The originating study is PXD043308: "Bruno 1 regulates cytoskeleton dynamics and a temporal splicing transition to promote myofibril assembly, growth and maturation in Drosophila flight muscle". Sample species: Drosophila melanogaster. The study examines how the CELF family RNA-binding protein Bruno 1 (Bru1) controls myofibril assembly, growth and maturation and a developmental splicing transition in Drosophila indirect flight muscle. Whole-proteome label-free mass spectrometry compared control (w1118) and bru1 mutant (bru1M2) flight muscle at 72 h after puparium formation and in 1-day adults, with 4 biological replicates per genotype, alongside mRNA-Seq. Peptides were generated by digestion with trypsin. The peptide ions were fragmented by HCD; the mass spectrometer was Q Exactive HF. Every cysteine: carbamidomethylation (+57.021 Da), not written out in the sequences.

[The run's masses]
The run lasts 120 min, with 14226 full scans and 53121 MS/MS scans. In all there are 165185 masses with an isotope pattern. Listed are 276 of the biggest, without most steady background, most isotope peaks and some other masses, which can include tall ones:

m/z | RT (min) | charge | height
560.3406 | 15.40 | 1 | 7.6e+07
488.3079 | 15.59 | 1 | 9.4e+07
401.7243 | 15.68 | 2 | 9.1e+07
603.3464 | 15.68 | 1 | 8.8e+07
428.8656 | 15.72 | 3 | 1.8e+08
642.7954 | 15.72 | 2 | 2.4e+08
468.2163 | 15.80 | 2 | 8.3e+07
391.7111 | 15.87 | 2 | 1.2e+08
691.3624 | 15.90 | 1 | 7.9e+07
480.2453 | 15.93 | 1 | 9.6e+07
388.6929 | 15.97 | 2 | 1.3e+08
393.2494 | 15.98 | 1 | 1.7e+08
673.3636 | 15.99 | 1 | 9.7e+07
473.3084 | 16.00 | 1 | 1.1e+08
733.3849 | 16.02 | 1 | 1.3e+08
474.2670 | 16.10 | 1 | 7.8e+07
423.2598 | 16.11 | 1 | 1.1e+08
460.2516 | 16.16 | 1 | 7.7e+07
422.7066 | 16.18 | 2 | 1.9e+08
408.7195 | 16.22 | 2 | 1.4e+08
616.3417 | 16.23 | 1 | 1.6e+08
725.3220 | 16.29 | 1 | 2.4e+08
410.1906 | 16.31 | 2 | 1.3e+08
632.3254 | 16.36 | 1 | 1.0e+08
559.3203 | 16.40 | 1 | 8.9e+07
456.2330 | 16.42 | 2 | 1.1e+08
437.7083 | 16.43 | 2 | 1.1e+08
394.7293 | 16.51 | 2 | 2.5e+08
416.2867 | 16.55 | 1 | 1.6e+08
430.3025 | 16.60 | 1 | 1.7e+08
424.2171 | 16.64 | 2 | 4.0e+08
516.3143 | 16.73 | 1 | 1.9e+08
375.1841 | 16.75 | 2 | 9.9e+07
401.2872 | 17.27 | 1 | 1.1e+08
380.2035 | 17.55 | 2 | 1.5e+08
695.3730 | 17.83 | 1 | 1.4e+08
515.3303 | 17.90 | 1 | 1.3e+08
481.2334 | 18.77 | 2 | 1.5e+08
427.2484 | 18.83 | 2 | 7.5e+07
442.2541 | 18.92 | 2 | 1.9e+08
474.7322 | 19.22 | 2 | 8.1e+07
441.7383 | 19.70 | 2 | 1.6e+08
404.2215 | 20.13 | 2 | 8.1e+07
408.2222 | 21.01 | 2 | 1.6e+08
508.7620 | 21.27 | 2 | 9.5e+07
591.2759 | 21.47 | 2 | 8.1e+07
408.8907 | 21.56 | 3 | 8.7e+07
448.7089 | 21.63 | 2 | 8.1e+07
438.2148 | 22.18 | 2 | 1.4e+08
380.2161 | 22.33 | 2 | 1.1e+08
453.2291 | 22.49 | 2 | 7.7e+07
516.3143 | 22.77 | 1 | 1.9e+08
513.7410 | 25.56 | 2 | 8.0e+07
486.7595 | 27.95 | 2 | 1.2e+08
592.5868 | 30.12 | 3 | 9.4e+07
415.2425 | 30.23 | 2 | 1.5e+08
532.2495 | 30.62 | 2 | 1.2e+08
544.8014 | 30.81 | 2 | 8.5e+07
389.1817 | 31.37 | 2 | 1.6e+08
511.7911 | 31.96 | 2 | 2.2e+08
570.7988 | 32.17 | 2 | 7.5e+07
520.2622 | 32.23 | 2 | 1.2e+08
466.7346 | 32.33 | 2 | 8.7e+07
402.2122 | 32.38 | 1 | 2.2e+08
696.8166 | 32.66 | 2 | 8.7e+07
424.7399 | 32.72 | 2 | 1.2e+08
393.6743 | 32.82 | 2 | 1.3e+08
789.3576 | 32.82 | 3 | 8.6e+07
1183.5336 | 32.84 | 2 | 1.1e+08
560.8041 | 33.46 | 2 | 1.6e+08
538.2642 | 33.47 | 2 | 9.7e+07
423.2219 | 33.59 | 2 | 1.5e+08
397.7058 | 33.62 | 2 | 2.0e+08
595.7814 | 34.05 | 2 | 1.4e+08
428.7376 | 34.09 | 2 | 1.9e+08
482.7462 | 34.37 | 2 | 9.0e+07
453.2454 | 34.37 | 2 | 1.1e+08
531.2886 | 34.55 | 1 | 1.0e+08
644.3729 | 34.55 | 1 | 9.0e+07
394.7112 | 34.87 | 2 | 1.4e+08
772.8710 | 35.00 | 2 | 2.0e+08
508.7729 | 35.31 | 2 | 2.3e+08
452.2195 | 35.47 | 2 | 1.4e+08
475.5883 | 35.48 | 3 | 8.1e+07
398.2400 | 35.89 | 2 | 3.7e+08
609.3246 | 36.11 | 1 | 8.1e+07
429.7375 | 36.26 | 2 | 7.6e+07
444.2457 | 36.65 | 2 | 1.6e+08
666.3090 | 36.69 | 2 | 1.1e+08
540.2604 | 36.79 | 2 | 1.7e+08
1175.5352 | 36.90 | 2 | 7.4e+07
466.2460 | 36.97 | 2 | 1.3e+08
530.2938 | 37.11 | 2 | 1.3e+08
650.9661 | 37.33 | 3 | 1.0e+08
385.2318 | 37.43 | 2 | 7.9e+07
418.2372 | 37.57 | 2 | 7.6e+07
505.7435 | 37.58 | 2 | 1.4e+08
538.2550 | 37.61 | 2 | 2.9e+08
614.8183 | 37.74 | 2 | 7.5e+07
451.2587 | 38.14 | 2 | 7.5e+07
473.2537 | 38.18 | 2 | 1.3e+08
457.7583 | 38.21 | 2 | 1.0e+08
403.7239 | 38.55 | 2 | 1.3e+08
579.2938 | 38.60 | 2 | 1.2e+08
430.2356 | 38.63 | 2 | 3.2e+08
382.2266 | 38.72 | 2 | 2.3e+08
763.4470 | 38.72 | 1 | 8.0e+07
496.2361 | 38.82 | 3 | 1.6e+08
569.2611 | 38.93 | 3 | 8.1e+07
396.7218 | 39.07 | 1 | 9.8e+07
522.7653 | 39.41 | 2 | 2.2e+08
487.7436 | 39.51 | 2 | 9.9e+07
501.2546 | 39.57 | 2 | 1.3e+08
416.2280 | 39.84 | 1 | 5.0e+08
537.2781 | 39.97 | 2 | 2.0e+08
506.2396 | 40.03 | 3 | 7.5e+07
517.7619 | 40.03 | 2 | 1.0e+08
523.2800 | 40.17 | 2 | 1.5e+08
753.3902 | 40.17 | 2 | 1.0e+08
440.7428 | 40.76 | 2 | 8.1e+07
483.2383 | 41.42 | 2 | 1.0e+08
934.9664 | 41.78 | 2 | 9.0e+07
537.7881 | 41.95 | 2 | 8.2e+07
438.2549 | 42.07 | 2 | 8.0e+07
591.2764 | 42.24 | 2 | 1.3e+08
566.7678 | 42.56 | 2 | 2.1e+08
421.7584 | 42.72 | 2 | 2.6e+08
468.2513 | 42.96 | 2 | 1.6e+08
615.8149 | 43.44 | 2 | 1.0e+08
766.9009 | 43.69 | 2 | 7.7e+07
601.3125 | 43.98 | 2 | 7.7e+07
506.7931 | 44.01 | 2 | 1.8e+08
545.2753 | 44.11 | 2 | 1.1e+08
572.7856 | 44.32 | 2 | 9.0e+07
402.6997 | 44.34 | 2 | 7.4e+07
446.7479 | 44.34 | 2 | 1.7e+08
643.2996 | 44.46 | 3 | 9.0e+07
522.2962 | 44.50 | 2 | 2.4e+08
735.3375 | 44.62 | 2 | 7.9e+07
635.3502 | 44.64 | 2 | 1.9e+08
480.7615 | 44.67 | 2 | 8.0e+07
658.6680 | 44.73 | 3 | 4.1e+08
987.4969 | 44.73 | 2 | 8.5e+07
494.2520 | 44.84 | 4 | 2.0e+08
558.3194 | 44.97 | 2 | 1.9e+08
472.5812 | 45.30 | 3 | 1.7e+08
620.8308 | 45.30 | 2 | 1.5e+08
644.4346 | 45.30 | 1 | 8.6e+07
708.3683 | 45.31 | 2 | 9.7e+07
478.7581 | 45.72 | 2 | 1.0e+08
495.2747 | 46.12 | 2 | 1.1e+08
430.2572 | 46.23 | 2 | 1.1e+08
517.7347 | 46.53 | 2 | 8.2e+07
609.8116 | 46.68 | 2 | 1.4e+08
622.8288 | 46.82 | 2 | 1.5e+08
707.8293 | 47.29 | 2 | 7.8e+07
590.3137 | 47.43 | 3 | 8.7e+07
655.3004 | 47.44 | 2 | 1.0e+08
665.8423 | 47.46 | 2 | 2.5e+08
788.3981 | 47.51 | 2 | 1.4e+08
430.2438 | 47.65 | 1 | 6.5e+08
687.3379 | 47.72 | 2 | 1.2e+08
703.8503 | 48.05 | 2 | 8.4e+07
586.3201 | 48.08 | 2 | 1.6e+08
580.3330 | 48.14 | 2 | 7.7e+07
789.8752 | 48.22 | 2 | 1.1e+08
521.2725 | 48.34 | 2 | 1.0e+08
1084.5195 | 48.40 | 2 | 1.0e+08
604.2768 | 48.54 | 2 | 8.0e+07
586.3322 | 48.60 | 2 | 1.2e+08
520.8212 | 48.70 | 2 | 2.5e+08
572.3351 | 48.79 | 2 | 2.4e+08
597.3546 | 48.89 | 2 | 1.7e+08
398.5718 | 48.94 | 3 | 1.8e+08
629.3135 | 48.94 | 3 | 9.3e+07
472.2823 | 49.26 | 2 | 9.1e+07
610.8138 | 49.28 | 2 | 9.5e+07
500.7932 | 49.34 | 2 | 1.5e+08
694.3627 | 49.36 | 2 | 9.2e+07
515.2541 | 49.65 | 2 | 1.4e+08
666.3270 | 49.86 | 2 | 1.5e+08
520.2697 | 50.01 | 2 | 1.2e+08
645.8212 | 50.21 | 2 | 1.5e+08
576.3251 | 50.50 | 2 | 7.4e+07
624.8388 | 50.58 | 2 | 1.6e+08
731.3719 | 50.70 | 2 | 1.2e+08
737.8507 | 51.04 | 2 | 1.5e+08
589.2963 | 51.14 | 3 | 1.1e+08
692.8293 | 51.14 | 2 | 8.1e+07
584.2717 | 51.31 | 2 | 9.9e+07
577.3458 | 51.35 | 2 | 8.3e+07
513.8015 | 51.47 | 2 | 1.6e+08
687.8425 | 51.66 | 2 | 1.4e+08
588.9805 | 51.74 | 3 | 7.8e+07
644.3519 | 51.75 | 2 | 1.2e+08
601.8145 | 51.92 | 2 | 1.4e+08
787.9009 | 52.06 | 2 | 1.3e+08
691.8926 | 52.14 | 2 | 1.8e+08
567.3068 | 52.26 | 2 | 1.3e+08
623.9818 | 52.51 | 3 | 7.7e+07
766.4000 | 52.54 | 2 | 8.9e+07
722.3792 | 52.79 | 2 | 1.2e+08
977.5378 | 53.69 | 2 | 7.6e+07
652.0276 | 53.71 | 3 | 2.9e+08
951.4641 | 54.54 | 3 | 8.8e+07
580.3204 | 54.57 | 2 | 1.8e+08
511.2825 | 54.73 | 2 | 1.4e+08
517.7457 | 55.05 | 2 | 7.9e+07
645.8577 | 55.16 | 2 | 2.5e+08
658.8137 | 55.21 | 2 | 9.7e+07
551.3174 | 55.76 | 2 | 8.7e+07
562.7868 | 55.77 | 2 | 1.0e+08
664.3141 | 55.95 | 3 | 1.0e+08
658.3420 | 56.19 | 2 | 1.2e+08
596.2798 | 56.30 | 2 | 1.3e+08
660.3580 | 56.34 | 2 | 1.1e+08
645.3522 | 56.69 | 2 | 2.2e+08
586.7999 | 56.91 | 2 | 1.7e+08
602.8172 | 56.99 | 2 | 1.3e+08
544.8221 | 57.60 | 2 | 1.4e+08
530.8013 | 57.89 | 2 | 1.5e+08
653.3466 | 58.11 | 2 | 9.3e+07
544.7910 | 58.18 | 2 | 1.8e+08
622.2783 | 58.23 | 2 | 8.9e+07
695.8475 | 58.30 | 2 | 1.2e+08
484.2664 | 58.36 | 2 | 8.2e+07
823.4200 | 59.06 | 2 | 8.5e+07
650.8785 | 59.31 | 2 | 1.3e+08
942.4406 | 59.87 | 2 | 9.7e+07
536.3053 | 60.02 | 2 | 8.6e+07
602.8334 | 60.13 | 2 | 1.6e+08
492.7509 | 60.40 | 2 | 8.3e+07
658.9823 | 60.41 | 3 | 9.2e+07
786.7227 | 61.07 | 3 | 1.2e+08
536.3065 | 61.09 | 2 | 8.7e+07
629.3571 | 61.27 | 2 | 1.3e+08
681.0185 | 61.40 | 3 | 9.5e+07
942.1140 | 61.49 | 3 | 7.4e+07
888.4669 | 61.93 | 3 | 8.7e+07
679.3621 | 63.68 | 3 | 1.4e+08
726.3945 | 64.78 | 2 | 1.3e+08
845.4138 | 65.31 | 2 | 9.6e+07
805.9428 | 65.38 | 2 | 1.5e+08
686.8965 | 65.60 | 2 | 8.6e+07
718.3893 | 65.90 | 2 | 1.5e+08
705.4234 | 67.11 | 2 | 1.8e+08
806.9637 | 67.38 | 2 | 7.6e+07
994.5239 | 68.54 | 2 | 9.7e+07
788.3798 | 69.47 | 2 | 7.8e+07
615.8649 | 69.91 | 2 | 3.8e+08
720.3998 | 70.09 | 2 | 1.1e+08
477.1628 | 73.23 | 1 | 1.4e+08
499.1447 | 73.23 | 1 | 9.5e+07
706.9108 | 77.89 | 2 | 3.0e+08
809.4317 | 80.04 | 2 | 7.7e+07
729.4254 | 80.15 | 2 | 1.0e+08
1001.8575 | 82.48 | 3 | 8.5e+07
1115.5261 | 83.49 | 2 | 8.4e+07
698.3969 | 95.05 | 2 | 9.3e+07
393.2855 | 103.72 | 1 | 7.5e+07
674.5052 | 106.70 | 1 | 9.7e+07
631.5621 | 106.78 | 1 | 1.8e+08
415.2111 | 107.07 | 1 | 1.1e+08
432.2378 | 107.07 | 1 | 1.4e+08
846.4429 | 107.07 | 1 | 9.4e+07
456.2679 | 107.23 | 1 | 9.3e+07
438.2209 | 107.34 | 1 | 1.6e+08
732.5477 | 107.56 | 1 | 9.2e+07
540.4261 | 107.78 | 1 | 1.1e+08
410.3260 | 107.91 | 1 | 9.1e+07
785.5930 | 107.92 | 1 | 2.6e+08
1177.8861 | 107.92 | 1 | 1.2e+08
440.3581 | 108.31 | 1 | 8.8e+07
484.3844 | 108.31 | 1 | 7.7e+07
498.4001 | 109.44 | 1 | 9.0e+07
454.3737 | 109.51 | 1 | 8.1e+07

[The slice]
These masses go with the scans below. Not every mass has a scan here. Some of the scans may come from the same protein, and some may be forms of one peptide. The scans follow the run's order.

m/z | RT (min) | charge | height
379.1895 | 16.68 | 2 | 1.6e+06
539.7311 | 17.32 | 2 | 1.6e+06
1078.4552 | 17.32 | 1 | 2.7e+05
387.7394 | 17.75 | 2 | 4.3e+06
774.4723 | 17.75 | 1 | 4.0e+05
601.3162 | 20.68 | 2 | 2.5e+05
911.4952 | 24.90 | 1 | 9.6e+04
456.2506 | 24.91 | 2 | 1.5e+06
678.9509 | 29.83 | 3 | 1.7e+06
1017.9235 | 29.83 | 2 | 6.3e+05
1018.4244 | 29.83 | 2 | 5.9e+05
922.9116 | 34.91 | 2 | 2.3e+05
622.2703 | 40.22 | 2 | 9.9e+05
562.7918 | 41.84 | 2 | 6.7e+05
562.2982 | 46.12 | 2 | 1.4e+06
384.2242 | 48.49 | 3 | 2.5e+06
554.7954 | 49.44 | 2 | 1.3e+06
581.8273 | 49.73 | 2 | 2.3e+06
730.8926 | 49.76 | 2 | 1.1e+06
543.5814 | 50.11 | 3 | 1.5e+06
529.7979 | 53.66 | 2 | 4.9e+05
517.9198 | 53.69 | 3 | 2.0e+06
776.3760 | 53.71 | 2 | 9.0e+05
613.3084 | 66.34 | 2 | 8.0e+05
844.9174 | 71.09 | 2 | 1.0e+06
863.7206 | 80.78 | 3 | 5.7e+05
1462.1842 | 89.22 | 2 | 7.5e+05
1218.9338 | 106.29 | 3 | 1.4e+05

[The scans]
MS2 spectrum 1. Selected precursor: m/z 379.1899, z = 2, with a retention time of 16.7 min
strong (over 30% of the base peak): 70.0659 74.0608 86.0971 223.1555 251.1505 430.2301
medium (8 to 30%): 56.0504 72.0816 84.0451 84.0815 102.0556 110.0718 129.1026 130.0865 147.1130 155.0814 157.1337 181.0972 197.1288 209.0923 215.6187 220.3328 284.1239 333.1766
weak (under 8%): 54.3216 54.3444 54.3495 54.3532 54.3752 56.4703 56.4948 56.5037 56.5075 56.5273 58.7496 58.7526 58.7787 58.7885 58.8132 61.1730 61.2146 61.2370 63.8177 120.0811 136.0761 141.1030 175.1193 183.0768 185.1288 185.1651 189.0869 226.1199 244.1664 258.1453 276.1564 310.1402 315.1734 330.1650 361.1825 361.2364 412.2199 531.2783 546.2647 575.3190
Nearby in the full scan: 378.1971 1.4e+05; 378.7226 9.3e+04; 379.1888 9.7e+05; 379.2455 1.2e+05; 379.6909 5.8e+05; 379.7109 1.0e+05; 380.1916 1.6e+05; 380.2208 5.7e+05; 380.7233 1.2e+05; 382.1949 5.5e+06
First choice: EPTPGEK
Estimated confidence: 90%
From: Zinc finger protein on ecdysone puffs (Pep, P41073)
Ion assignments:
* 70.0659 = imm. P
* 74.0608 = imm. T
* 84.0451 = imm. E-H2O
* 84.0815 = imm. K-NH3
* 102.0556 = a1
* 129.1026 = y1-H2O
* 130.0865 = y1-NH3
* 147.1130 = y1
* 209.0923 = b2-H2O
* 215.6187 = y4 2+
* 258.1453 = y2-H2O
* 276.1564 = y2
* 284.1239 = internal PGE
* 310.1402 = b3-H2O
* 333.1766 = y3
* 412.2199 = y4-H2O
* 430.2301 = y4
* 531.2783 = y5

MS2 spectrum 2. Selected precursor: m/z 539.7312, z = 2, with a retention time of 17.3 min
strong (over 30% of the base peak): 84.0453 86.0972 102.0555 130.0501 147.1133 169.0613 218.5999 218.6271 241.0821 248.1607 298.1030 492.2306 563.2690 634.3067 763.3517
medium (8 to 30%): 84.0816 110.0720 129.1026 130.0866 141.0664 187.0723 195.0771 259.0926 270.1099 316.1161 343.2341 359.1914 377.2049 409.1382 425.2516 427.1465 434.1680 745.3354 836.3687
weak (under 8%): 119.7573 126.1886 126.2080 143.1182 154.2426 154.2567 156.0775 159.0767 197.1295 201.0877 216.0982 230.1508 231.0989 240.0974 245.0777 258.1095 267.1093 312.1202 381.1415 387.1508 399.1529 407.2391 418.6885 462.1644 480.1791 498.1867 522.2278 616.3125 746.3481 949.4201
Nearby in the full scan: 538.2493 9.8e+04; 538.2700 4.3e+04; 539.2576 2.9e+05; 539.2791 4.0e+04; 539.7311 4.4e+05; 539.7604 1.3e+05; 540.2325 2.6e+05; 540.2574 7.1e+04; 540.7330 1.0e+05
First choice: EGEEAADETK
Estimated confidence: 99%
From: Zinc finger protein on ecdysone puffs (Pep, P41073)
Ion assignments:
* 84.0453 = imm. E-H2O
* 84.0816 = imm. K-NH3
* 102.0555 = a1
* 129.1026 = y1-H2O
* 130.0866 = y1-NH3
* 147.1133 = y1
* 159.0767 = a2
* 169.0613 = b2-H2O
* 187.0723 = b2
* 201.0877 = internal EA
* 230.1508 = y2-H2O
* 231.0989 = internal ET
* 241.0821 = internal EE-H2O
* 245.0777 = internal DE
* 248.1607 = y2
* 258.1095 = internal AAD
* 259.0926 = internal EE
* 298.1030 = b3-H2O
* 316.1161 = b3
* 359.1914 = y3-H2O
* 377.2049 = y3
* 387.1508 = internal GEEA
* 427.1465 = b4-H2O
* 492.2306 = y4
* 498.1867 = b5-H2O
* 563.2690 = y5
* 634.3067 = y6
* 745.3354 = y7-H2O
* 763.3517 = y7
* 949.4201 = y9

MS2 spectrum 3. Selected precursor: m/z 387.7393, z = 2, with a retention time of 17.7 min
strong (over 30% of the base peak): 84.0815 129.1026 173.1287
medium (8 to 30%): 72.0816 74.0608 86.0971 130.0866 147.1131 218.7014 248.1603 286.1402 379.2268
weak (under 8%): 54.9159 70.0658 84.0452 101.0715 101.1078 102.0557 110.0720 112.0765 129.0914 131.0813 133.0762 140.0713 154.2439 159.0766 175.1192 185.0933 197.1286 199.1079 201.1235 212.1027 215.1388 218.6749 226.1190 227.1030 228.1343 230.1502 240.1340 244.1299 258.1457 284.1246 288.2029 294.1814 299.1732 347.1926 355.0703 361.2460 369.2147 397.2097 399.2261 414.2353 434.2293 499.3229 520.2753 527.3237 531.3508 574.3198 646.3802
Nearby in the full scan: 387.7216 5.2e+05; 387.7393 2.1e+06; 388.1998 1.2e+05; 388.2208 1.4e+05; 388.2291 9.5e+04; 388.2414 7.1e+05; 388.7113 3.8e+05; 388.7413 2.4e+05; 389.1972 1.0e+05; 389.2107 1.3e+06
First choice: KDGIITK
Estimated confidence: 99%
From: Small ribosomal subunit protein eS21 (RpS21, O76927)
Ion assignments:
* 74.0608 = imm. T
* 84.0815 = imm. K-NH3
* 86.0971 = imm. L/I
* 101.1078 = a1
* 129.1026 = y1-H2O
* 130.0866 = y1-NH3
* 147.1131 = y1
* 199.1079 = b4-NH3 2+
* 226.1190 = b2-H2O
* 227.1030 = b2-NH3
* 230.1502 = y2-H2O
* 244.1299 = b2
* 248.1603 = y2
* 284.1246 = b3-NH3
* 286.1402 = internal DGI
* 361.2460 = y3
* 379.2268 = precursor-NH3 2+
* 397.2097 = b4-NH3
* 399.2261 = internal DGII
* 414.2353 = b4
* 499.3229 = a5
* 527.3237 = b5
* 531.3508 = y5
* 646.3802 = y6

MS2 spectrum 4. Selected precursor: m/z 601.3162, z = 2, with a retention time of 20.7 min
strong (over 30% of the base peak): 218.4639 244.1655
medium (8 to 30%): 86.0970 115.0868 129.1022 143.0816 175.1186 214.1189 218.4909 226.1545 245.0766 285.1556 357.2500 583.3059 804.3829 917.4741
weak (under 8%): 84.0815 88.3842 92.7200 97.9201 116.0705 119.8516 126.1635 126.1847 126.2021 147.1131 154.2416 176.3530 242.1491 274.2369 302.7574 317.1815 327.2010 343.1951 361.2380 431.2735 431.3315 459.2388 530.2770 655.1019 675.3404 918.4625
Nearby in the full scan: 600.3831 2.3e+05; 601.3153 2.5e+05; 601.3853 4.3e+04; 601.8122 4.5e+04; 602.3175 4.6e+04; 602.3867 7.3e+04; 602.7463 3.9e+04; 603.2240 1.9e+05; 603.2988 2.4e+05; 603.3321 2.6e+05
First choice: AAAALEENERK
Estimated confidence: 80%
From: Zinc finger protein on ecdysone puffs (Pep, P41073), if the peptide is right
Ion assignments:
* 84.0815 = imm. K-NH3
* 86.0970 = imm. L/I
* 115.0868 = a2
* 129.1022 = y1-H2O
* 143.0816 = b2
* 147.1131 = y1
* 214.1189 = b3
* 285.1556 = b4
* 327.2010 = internal AAAL
* 459.2388 = y7 2+
* 530.2770 = y9 2+
* 675.3404 = y5
* 804.3829 = y6
* 917.4741 = y7

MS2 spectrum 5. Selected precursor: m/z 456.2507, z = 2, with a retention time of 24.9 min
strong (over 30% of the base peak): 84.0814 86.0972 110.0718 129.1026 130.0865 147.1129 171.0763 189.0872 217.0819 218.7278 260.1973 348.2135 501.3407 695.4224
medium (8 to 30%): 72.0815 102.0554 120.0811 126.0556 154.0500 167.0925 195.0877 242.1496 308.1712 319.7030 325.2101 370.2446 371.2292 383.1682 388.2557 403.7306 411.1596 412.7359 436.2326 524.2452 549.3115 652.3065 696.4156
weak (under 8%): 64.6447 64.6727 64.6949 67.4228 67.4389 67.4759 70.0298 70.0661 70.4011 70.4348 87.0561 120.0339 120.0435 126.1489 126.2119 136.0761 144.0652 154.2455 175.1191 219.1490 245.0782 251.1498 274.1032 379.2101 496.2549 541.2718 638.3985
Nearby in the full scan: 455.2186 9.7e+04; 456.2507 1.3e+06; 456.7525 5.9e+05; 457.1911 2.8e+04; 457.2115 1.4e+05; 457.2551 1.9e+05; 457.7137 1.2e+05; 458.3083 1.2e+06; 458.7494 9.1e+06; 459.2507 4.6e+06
First choice: SEGHLQLK
Estimated confidence: 99%
From: Zinc finger protein on ecdysone puffs (Pep, P41073)
Ion assignments:
* 84.0814 = imm. K-NH3
* 86.0972 = imm. L/I
* 102.0554 = imm. E
* 110.0718 = imm. H
* 129.1026 = y1-H2O
* 130.0865 = y1-NH3
* 147.1129 = y1
* 167.0925 = internal GH-CO
* 189.0872 = a2
* 195.0877 = internal GH
* 217.0819 = b2
* 242.1496 = internal LQ
* 251.1498 = internal HL
* 260.1973 = y2
* 274.1032 = b3
* 308.1712 = internal GHL
* 319.7030 = y5 2+
* 348.2135 = y6 2+
* 370.2446 = y3-H2O
* 371.2292 = y3-NH3
* 379.2101 = internal HLQ
* 383.1682 = a4
* 388.2557 = y3
* 403.7306 = y7-H2O 2+
* 411.1596 = b4
* 412.7359 = y7 2+
* 436.2326 = internal GHLQ
* 496.2549 = a5
* 501.3407 = y4
* 524.2452 = b5
* 638.3985 = y5
* 652.3065 = b6
* 695.4224 = y6

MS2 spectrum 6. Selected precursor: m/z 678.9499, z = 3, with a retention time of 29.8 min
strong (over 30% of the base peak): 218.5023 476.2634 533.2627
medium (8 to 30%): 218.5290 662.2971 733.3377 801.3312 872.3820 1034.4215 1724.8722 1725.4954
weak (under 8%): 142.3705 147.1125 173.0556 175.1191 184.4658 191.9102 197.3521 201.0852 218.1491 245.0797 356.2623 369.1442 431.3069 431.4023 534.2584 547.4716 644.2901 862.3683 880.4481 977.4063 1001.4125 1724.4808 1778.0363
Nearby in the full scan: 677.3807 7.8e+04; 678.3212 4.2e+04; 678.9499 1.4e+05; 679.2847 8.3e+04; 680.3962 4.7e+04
First choice: KEGAGDGEGAEGDEAEGEEAK
Estimated confidence: 99%
From: Zinc finger protein on ecdysone puffs (Pep, P41073)
Ion assignments:
* 147.1125 = y1
* 218.1491 = y2
* 533.2627 = y5
* 644.2901 = y6-H2O
* 662.2971 = y6
* 733.3377 = y7
* 801.3312 = b9
* 862.3683 = y8
* 872.3820 = b10
* 977.4063 = y9
* 1001.4125 = b11
* 1034.4215 = y10

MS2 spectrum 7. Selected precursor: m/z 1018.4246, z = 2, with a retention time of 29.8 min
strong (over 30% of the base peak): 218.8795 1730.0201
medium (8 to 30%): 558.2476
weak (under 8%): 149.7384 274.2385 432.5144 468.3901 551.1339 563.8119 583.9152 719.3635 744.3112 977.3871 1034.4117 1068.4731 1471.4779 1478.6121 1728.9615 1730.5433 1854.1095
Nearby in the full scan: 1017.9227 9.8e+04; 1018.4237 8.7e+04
First choice: KEGAGDGEGAEGDEAEGEEAK with an M+1 precursor
Estimated confidence: 60%
From: Zinc finger protein on ecdysone puffs (Pep, P41073), if the peptide is right
Ion assignments:
* 558.2476 = b6
* 744.3112 = b8
* 977.3871 = y9
* 1034.4117 = y10

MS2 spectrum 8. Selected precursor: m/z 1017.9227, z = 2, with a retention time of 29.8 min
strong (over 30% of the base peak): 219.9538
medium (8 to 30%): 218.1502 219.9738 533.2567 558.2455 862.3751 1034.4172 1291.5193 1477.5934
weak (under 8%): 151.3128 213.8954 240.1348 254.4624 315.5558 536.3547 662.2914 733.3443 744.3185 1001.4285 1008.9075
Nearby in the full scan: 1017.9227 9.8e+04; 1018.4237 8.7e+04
The same neutral mass as scan 6, at another charge and at about the same time. The peaks in common include scan 6's b11, y2, y5, y6, y7, y8 and y10.
First choice: KEGAGDGEGAEGDEAEGEEAK
Estimated confidence: 90%
From: Zinc finger protein on ecdysone puffs (Pep, P41073)
Ion assignments:
* 218.1502 = y2
* 240.1348 = b2-H2O
* 533.2567 = y5
* 558.2455 = b6
* 662.2914 = y6
* 733.3443 = y7
* 744.3185 = b8
* 862.3751 = y8
* 1001.4285 = b11
* 1008.9075 = precursor-H2O 2+
* 1034.4172 = y10
* 1291.5193 = y13
* 1477.5934 = y15

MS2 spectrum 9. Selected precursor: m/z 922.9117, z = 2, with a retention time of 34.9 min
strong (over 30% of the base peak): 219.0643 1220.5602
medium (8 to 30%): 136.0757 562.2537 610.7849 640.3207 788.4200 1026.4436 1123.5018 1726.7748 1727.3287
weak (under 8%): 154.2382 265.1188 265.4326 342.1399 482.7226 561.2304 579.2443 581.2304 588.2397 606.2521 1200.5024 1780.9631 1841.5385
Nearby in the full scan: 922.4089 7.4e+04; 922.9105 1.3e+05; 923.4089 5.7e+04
First choice: no reliable match

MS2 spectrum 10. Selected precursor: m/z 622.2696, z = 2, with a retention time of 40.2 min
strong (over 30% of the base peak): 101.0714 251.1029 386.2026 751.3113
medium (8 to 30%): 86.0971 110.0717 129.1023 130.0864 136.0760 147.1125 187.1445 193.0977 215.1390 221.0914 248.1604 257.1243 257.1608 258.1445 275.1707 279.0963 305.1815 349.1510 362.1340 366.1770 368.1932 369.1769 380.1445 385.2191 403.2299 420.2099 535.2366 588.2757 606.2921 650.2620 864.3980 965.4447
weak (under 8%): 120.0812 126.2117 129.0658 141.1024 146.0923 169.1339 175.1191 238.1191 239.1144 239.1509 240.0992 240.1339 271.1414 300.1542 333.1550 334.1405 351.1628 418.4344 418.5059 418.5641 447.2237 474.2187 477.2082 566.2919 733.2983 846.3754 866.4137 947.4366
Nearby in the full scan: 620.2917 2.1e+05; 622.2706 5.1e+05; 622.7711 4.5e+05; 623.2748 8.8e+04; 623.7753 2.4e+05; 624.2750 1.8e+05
First choice: DYTLTDDDGTK
Estimated confidence: 99%
From: Cytochrome P450 9b2 (Cyp9b2, Q9V4I1)
Ion assignments:
* 86.0971 = imm. L/I
* 129.1023 = y1-H2O
* 130.0864 = y1-NH3
* 136.0760 = imm. Y
* 147.1125 = y1
* 187.1445 = internal TL-CO
* 215.1390 = internal TL
* 248.1604 = y2
* 251.1029 = a2
* 279.0963 = b2
* 305.1815 = y3
* 362.1340 = b3-H2O
* 380.1445 = b3
* 420.2099 = y4
* 474.2187 = y9-H2O 2+
* 535.2366 = y5
* 650.2620 = y6
* 733.2983 = y7-H2O
* 751.3113 = y7
* 846.3754 = y8-H2O
* 864.3980 = y8
* 947.4366 = y9-H2O
* 965.4447 = y9

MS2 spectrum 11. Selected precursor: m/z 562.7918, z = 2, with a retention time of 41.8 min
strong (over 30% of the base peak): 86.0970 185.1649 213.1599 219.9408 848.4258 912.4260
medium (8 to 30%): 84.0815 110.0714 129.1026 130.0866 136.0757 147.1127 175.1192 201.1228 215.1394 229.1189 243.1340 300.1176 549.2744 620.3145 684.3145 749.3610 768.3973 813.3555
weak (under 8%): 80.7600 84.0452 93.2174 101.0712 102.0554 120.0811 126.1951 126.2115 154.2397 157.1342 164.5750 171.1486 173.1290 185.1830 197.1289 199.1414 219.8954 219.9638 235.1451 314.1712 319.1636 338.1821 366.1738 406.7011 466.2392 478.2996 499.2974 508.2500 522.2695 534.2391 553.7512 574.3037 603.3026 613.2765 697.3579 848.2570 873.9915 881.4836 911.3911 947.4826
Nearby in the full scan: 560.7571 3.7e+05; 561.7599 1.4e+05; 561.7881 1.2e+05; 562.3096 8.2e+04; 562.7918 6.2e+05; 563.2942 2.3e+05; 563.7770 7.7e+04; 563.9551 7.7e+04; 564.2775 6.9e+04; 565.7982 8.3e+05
First choice: LVVEAM[+15.9949]QYR
Estimated confidence: 99%
From: Cytochrome P450 9b2 (Cyp9b2, Q9V4I1)
Ion assignments:
* 84.0452 = imm. E-H2O
* 86.0970 = imm. L/I
* 101.0712 = imm. Q
* 102.0554 = imm. E
* 136.0757 = imm. Y
* 175.1192 = y1
* 185.1649 = a2
* 201.1228 = internal VE-CO
* 213.1599 = b2
* 229.1189 = internal VE
* 338.1821 = y2
* 466.2392 = y3
* 549.2744 = y4-CH4SO
* 613.2765 = y4
* 620.3145 = y5-CH4SO
* 684.3145 = y5
* 749.3610 = y6-CH4SO
* 813.3555 = y6
* 848.4258 = y7-CH4SO
* 912.4260 = y7

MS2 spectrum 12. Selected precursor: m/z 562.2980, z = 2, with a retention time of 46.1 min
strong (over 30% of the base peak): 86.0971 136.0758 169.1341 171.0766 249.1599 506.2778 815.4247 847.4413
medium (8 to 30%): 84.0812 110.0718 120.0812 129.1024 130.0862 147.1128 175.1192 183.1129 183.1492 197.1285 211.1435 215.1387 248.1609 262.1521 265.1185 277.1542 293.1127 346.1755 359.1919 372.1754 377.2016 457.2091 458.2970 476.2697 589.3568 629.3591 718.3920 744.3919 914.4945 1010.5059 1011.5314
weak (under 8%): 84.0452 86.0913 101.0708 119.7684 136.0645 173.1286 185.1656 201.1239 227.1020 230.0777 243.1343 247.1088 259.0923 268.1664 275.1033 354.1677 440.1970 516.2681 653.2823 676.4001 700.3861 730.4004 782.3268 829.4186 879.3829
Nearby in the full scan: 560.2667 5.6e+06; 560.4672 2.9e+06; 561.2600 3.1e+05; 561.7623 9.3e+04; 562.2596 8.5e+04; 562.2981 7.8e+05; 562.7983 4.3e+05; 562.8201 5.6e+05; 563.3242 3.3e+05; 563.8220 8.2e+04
First choice: LYEEIVETK
Estimated confidence: 99%
From: Cytochrome P450 9b2 (Cyp9b2, Q9V4I1)
Ion assignments:
* 84.0452 = imm. E-H2O
* 84.0812 = imm. K-NH3
* 86.0971 = imm. L/I
* 129.1024 = y1-H2O
* 130.0862 = y1-NH3
* 136.0758 = imm. Y
* 147.1128 = y1
* 215.1387 = internal EI-CO
* 243.1343 = internal EI
* 248.1609 = y2
* 249.1599 = a2
* 259.0923 = internal EE
* 265.1185 = internal YE-CO
* 275.1033 = internal YE-H2O
* 277.1542 = b2
* 293.1127 = internal YE
* 354.1677 = internal EEI-H2O
* 359.1919 = y3-H2O
* 372.1754 = internal EEI
* 377.2016 = y3
* 476.2697 = y4
* 589.3568 = y5
* 700.3861 = y6-H2O
* 718.3920 = y6
* 847.4413 = y7
* 1010.5059 = y8
Probable co-eluting peptide: IPVADGNPLTK [z=2] - b2 211.1435, y4 458.2970, y6 629.3591, y7 744.3919, y8 815.4247, y9 914.4945

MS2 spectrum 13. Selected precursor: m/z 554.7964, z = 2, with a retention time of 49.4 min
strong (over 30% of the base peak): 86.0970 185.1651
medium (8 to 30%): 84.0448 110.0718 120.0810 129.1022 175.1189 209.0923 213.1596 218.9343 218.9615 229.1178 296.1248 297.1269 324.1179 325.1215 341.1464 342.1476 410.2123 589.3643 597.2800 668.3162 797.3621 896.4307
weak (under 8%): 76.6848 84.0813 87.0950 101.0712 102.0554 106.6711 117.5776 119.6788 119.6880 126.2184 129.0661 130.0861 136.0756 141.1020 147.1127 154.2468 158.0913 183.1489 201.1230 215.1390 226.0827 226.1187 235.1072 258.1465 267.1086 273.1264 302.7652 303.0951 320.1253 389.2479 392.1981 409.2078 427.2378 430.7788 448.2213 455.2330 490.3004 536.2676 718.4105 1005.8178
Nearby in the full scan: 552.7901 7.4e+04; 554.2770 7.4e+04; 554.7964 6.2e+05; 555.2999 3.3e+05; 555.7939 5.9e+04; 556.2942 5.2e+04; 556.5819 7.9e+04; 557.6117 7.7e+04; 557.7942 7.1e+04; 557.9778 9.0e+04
Compared with scan 11, the neutral mass is about 15.99 Da lighter. Shared peaks include that scan's b2 and y1. Shifted by that mass: scan 11's y4 to 597.2800, y5 to 668.3162, y6 to 797.3621, y7 to 896.4307.
First choice: LVVEAMQYR
Estimated confidence: 99%
From: Cytochrome P450 9b2 (Cyp9b2, Q9V4I1)
Ion assignments:
* 84.0448 = imm. E-H2O
* 86.0970 = imm. L/I
* 101.0712 = imm. Q
* 102.0554 = imm. E
* 136.0756 = imm. Y
* 158.0913 = y1-NH3
* 175.1189 = y1
* 185.1651 = a2
* 201.1230 = internal VE-CO
* 213.1596 = b2
* 229.1178 = internal VE
* 597.2800 = y4
* 668.3162 = y5
* 797.3621 = y6
* 896.4307 = y7

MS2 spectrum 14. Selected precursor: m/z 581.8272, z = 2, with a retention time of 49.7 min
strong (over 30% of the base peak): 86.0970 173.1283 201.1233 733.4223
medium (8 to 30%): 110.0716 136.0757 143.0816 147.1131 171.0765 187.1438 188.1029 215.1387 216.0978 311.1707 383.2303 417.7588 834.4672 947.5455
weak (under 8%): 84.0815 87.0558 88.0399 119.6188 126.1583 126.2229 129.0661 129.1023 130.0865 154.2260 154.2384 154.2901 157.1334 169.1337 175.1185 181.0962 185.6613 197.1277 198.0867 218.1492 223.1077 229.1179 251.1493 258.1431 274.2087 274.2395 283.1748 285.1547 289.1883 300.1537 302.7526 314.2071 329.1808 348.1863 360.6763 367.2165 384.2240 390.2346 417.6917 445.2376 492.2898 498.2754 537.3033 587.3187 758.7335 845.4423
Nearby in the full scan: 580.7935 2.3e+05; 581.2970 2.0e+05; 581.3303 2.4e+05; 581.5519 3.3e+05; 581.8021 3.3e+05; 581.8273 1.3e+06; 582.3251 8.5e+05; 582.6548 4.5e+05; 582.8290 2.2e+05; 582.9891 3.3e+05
First choice: NTLTPVFTAAK
Estimated confidence: 99%
From: Cytochrome P450 9b2 (Cyp9b2, Q9V4I1)
Ion assignments:
* 84.0815 = imm. K-NH3
* 86.0970 = imm. L/I
* 87.0558 = a1
* 129.1023 = y1-H2O
* 130.0865 = y1-NH3
* 143.0816 = internal AA
* 147.1131 = y1
* 169.1337 = internal PV-CO
* 187.1438 = internal TL-CO
* 188.1029 = a2
* 197.1277 = internal PV
* 198.0867 = b2-H2O
* 201.1233 = y2-NH3
* 215.1387 = internal TL
* 216.0978 = b2
* 218.1492 = y2
* 289.1883 = y3
* 311.1707 = b3-H2O
* 329.1808 = b3
* 367.2165 = y7 2+
* 390.2346 = y4
* 537.3033 = y5
* 587.3187 = internal PVFTAA
* 733.4223 = y7
* 834.4672 = y8
* 947.5455 = y9

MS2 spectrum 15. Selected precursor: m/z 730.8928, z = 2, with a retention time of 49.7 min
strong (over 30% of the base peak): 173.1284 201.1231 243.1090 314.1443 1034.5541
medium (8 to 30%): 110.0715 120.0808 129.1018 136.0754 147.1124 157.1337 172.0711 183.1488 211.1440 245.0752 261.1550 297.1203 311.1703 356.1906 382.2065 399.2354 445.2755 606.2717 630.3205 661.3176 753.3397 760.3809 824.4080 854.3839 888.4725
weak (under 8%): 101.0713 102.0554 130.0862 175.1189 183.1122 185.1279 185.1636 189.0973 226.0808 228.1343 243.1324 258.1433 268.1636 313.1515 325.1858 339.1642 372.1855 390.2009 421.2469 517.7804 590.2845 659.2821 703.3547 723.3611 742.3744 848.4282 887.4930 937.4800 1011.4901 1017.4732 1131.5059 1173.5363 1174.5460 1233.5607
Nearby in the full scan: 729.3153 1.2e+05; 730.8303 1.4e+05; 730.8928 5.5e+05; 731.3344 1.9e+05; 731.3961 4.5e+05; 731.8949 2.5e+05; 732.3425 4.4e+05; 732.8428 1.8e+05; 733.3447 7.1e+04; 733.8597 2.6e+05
First choice: ALNGAPLTYDAVQK
Estimated confidence: 99%
From: Cytochrome P450 9b2 (Cyp9b2, Q9V4I1)
Ion assignments:
* 101.0713 = imm. Q
* 129.1018 = y1-H2O
* 130.0862 = y1-NH3
* 136.0754 = imm. Y
* 147.1124 = y1
* 157.1337 = a2
* 185.1279 = b2
* 243.1090 = internal NGA
* 258.1433 = y2-NH3
* 339.1642 = b4-NH3
* 356.1906 = b4
* 445.2755 = y4
* 517.7804 = y9 2+
* 590.2845 = internal PLTYD
* 630.3205 = y12-NH3 2+
* 661.3176 = internal PLTYDA
* 723.3611 = y6
* 824.4080 = y7
* 1034.5541 = y9

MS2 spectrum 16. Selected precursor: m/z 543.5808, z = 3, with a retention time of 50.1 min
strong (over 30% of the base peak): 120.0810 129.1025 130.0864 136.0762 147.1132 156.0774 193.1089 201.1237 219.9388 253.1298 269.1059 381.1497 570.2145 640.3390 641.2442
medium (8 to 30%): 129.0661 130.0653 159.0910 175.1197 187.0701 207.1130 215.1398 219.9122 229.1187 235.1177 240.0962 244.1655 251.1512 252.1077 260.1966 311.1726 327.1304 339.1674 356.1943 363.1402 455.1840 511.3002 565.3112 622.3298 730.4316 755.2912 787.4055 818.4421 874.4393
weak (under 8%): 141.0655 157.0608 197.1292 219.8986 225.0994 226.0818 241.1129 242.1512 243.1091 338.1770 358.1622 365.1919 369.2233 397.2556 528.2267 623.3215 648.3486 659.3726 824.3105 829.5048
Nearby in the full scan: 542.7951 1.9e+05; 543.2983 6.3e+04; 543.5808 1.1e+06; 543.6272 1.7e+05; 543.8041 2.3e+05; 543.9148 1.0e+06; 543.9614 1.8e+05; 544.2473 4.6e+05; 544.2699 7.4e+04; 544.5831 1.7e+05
First choice: HMWDANSFENHIK
Estimated confidence: 99%
From: Zinc finger protein on ecdysone puffs (Pep, P41073)
Ion assignments:
* 120.0810 = imm. F
* 129.1025 = y1-H2O
* 130.0864 = y1-NH3
* 147.1132 = y1
* 159.0910 = imm. W
* 187.0701 = internal DA
* 241.1129 = a2
* 251.1512 = internal HI
* 252.1077 = internal NH
* 260.1966 = y2
* 269.1059 = b2
* 363.1402 = internal ENH-H2O
* 365.1919 = internal NHI
* 381.1497 = internal ENH
* 397.2556 = y3
* 455.1840 = b3
* 511.3002 = y4
* 570.2145 = b4
* 622.3298 = y5-H2O
* 623.3215 = y5-NH3
* 640.3390 = y5
* 641.2442 = b5
* 755.2912 = b6
* 787.4055 = y6
* 824.3105 = b7-H2O
* 874.4393 = y7

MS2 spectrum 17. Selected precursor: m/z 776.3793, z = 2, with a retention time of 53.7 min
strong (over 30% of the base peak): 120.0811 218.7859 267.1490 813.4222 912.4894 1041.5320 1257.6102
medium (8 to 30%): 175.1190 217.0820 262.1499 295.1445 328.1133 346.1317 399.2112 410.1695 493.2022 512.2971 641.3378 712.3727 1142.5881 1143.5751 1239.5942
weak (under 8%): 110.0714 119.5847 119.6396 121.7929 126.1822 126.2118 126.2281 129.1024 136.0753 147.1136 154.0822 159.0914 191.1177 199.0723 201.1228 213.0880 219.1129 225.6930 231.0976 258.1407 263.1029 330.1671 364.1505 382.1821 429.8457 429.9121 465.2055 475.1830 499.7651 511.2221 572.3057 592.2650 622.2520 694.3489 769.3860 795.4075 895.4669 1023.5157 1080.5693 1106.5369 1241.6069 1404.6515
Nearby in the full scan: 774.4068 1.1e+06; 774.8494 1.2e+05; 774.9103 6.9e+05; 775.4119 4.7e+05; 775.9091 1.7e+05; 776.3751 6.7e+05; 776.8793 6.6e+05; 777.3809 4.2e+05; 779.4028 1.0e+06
First choice: FFDTEVTAEIHSR
Estimated confidence: 99%
From: Zinc finger protein on ecdysone puffs (Pep, P41073)
Ion assignments:
* 110.0714 = imm. H
* 120.0811 = imm. F
* 175.1190 = y1
* 199.0723 = internal DT-H2O
* 201.1228 = internal VT
* 213.0880 = internal TE-H2O
* 217.0820 = internal DT
* 231.0976 = internal TE
* 262.1499 = y2
* 263.1029 = internal FD
* 267.1490 = a2
* 295.1445 = b2
* 330.1671 = internal TEV
* 364.1505 = internal FDT
* 382.1821 = a3
* 399.2112 = y3
* 410.1695 = b3
* 493.2022 = b4-H2O
* 511.2221 = b4
* 512.2971 = y4
* 622.2520 = b5-H2O
* 641.3378 = y5
* 712.3727 = y6
* 795.4075 = y7-H2O
* 813.4222 = y7
* 895.4669 = y8-NH3
* 912.4894 = y8
* 1023.5157 = y9-H2O
* 1041.5320 = y9
* 1142.5881 = y10
* 1239.5942 = y11-H2O
* 1257.6102 = y11

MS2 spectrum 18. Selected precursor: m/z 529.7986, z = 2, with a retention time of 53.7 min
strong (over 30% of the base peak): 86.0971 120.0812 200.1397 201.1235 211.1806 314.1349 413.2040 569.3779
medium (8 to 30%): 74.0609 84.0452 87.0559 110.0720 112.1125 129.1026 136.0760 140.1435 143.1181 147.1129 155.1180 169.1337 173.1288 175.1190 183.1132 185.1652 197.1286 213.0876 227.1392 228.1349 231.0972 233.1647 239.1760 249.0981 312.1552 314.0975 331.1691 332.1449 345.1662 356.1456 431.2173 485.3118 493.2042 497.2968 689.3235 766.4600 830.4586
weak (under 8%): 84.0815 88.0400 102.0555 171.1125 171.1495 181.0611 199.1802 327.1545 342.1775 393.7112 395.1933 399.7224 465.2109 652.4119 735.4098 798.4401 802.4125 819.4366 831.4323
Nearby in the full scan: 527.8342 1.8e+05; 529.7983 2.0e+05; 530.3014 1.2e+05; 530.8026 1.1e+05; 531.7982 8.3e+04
First choice: none found

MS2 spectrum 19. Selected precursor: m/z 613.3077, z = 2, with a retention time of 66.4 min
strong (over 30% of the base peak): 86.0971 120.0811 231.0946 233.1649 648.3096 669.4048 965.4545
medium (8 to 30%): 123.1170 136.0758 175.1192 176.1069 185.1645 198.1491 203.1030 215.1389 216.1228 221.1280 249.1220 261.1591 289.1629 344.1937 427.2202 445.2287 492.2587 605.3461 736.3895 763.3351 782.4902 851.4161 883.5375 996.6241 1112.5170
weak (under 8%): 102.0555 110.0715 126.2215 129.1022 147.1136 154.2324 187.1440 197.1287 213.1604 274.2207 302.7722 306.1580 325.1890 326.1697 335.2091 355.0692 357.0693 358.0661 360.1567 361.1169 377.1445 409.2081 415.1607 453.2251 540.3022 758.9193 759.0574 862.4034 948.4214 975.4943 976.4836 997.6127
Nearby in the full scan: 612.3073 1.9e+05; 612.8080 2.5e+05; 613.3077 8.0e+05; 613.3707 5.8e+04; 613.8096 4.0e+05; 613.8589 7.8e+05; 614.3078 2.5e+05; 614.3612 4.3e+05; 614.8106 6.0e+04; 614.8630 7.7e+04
First choice: LFNDMLSVMR
Estimated confidence: 99%
From: Cytochrome P450 9b2 (Cyp9b2, Q9V4I1)
Ion assignments:
* 86.0971 = imm. L/I
* 120.0811 = imm. F
* 175.1192 = y1
* 233.1649 = a2
* 261.1591 = b2
* 306.1580 = y2
* 360.1567 = internal DML
* 361.1169 = internal NDM
* 377.1445 = internal FND
* 492.2587 = y4
* 605.3461 = y5
* 736.3895 = y6
* 851.4161 = y7
* 948.4214 = y8-NH3
* 965.4545 = y8
* 1112.5170 = y9
Probable co-eluting peptide: TELTIPNILGR [z=2] - b4 445.2287, y6 669.4048, y7 782.4902, y8 883.5375, y9 996.6241

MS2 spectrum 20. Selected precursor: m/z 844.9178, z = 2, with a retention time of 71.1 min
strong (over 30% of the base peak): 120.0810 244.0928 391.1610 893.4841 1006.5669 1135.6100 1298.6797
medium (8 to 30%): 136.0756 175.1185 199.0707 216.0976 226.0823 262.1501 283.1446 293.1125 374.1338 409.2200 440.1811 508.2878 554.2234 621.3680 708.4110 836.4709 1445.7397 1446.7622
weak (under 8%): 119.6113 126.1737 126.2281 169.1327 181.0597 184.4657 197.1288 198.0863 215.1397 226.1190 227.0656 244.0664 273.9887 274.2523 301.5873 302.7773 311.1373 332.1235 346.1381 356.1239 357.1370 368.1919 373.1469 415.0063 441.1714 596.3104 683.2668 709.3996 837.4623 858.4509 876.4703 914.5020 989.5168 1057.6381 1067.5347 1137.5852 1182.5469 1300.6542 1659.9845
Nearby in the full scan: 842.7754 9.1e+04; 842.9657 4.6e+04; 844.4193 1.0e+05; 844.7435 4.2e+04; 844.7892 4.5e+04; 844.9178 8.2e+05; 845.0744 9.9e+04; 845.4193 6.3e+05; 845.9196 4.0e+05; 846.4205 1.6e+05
First choice: NEFYEIGQSLVFSR
Estimated confidence: 99%
From: Cytochrome P450 9b2 (Cyp9b2, Q9V4I1)
Ion assignments:
* 120.0810 = imm. F
* 136.0756 = imm. Y
* 175.1185 = y1
* 216.0976 = a2
* 226.0823 = b2-H2O
* 227.0656 = b2-NH3
* 244.0928 = b2
* 262.1501 = y2
* 283.1446 = internal FY-CO
* 293.1125 = internal YE
* 311.1373 = internal FY
* 373.1469 = b3-H2O
* 374.1338 = b3-NH3
* 391.1610 = b3
* 409.2200 = y3
* 440.1811 = internal EFY
* 508.2878 = y4
* 554.2234 = b4
* 621.3680 = y5
* 683.2668 = b5
* 708.4110 = y6
* 836.4709 = y7
* 893.4841 = y8
* 1006.5669 = y9
* 1135.6100 = y10
* 1298.6797 = y11
* 1445.7397 = y12

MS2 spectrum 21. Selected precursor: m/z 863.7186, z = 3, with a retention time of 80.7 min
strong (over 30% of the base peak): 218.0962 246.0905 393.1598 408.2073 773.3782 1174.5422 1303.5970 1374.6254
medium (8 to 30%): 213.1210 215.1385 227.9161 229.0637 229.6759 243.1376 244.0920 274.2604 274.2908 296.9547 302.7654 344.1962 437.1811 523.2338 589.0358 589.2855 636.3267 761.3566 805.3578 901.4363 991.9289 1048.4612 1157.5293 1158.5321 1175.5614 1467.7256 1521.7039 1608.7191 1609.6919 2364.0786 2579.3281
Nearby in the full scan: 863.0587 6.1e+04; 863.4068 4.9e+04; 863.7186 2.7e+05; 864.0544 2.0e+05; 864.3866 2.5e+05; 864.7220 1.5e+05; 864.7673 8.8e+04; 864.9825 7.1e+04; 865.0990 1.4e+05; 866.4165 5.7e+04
First choice: NMFTLMNESFAECLQHLDSSSK
Estimated confidence: 99%
From: Cytochrome P450 9b2 (Cyp9b2, Q9V4I1)
Ion assignments:
* 215.1385 = internal TL
* 218.0962 = a2
* 229.0637 = b2-NH3
* 244.0920 = internal NE
* 246.0905 = b2
* 393.1598 = b3
* 408.2073 = y4
* 523.2338 = y5
* 589.2855 = b5-H2O
* 636.3267 = y6
* 761.3566 = y13 2+
* 773.3782 = y7
* 901.4363 = y8
* 991.9289 = y17 2+
* 1048.4612 = y18 2+
* 1157.5293 = y10-NH3
* 1174.5422 = y10
* 1303.5970 = y11
* 1374.6254 = y12
* 1521.7039 = y13
* 1608.7191 = y14

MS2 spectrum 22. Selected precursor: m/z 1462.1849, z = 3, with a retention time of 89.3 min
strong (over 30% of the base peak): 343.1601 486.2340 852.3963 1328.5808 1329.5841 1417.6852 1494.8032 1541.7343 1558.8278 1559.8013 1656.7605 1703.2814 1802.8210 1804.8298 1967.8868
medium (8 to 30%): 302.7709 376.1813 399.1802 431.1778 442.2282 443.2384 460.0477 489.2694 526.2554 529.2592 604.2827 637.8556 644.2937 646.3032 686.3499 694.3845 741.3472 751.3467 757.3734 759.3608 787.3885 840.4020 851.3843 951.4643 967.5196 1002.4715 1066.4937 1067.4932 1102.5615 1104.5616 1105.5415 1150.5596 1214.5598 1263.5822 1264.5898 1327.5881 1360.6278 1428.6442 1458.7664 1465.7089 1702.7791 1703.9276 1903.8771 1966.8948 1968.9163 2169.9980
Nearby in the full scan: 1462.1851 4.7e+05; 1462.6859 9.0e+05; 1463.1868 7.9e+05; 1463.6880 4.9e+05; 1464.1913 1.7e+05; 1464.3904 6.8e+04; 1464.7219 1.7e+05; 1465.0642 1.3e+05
First choice: none found
A peptide near this m/z would explain some peaks: NVEVSDLTTYFDLVDFDVTNM[+15.9949]LNDK [z=2] - b3 343.1601, y3 376.1813, b4 442.2282, y4 489.2694, b5 529.2592, b7 757.3734, y11 1327.5881

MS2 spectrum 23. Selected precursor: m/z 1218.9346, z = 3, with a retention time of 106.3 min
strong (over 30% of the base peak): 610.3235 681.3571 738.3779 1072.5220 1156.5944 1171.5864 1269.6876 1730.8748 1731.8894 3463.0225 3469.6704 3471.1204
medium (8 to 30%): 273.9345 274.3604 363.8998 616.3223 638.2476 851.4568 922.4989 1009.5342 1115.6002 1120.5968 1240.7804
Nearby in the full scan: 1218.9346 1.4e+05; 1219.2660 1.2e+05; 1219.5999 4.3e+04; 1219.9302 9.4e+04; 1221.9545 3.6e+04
First choice: SSEVSSDNPIYGPFFGVMGAASAIIFSALGAAYGTAK with an M+1 precursor
Estimated confidence: 55%
From: V-type proton ATPase 16 kDa proteolipid subunit c (Vha16-1, P23380), if the peptide is right
Ion assignments:
* 610.3235 = y6
* 681.3571 = y7
* 738.3779 = y8
* 851.4568 = y9
* 922.4989 = y10
* 1009.5342 = y11
* 1156.5944 = y12
* 1269.6876 = y13

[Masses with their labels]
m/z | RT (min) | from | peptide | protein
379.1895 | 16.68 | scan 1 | EPTPGEK | Pep
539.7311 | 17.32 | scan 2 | EGEEAADETK | Pep
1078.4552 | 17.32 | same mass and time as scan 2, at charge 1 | EGEEAADETK | Pep
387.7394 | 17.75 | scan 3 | KDGIITK | RpS21
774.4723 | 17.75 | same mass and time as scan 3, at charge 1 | KDGIITK | RpS21
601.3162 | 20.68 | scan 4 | AAAALEENERK (uncertain) | Pep, if the peptide is right
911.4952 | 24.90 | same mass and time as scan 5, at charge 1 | SEGHLQLK | Pep
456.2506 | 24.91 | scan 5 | SEGHLQLK | Pep
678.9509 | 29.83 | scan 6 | KEGAGDGEGAEGDEAEGEEAK | Pep
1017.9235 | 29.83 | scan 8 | KEGAGDGEGAEGDEAEGEEAK | Pep
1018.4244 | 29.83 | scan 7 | KEGAGDGEGAEGDEAEGEEAK with an M+1 precursor (uncertain) | Pep, if the peptide is right
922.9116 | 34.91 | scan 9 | unlabelled | -
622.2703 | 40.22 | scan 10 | DYTLTDDDGTK | Cyp9b2
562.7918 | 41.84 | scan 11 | LVVEAM[+15.9949]QYR | Cyp9b2
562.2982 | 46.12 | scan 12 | LYEEIVETK | Cyp9b2
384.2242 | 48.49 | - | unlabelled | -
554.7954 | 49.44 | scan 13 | LVVEAMQYR | Cyp9b2
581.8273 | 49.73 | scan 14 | NTLTPVFTAAK | Cyp9b2
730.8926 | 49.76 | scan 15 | ALNGAPLTYDAVQK | Cyp9b2
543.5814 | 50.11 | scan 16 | HMWDANSFENHIK | Pep
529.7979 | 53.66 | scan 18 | unlabelled | -
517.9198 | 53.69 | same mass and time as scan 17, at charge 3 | FFDTEVTAEIHSR | Pep
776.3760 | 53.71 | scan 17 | FFDTEVTAEIHSR | Pep
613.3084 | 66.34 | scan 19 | LFNDMLSVMR | Cyp9b2
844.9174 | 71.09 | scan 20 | NEFYEIGQSLVFSR | Cyp9b2
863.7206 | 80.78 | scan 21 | NMFTLMNESFAECLQHLDSSSK | Cyp9b2
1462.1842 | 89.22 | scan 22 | unlabelled | -
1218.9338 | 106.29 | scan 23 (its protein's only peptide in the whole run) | SSEVSSDNPIYGPFFGVMGAASAIIFSALGAAYGTAK with an M+1 precursor (uncertain) | Vha16-1, if the peptide is right (rests on one peptide)

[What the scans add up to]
- Scans 1, 2, 5, 6, 8, 16 and 17: 6 peptides of Zinc finger protein on ecdysone puffs (Pep, P41073). These scans cover residues 191-197, 224-236, 307-314, 398-428 and 497-509 of its 716 residues. Scans 4 and 7 may belong here too.
- Scans 10, 11, 12, 13, 14, 15, 19, 20 and 21: 8 peptides of Cytochrome P450 9b2 (Cyp9b2, Q9V4I1). These scans cover residues 114-123, 132-142, 145-166, 207-220, 256-264, 330-338, 340-353 and 381-391 of its 505 residues.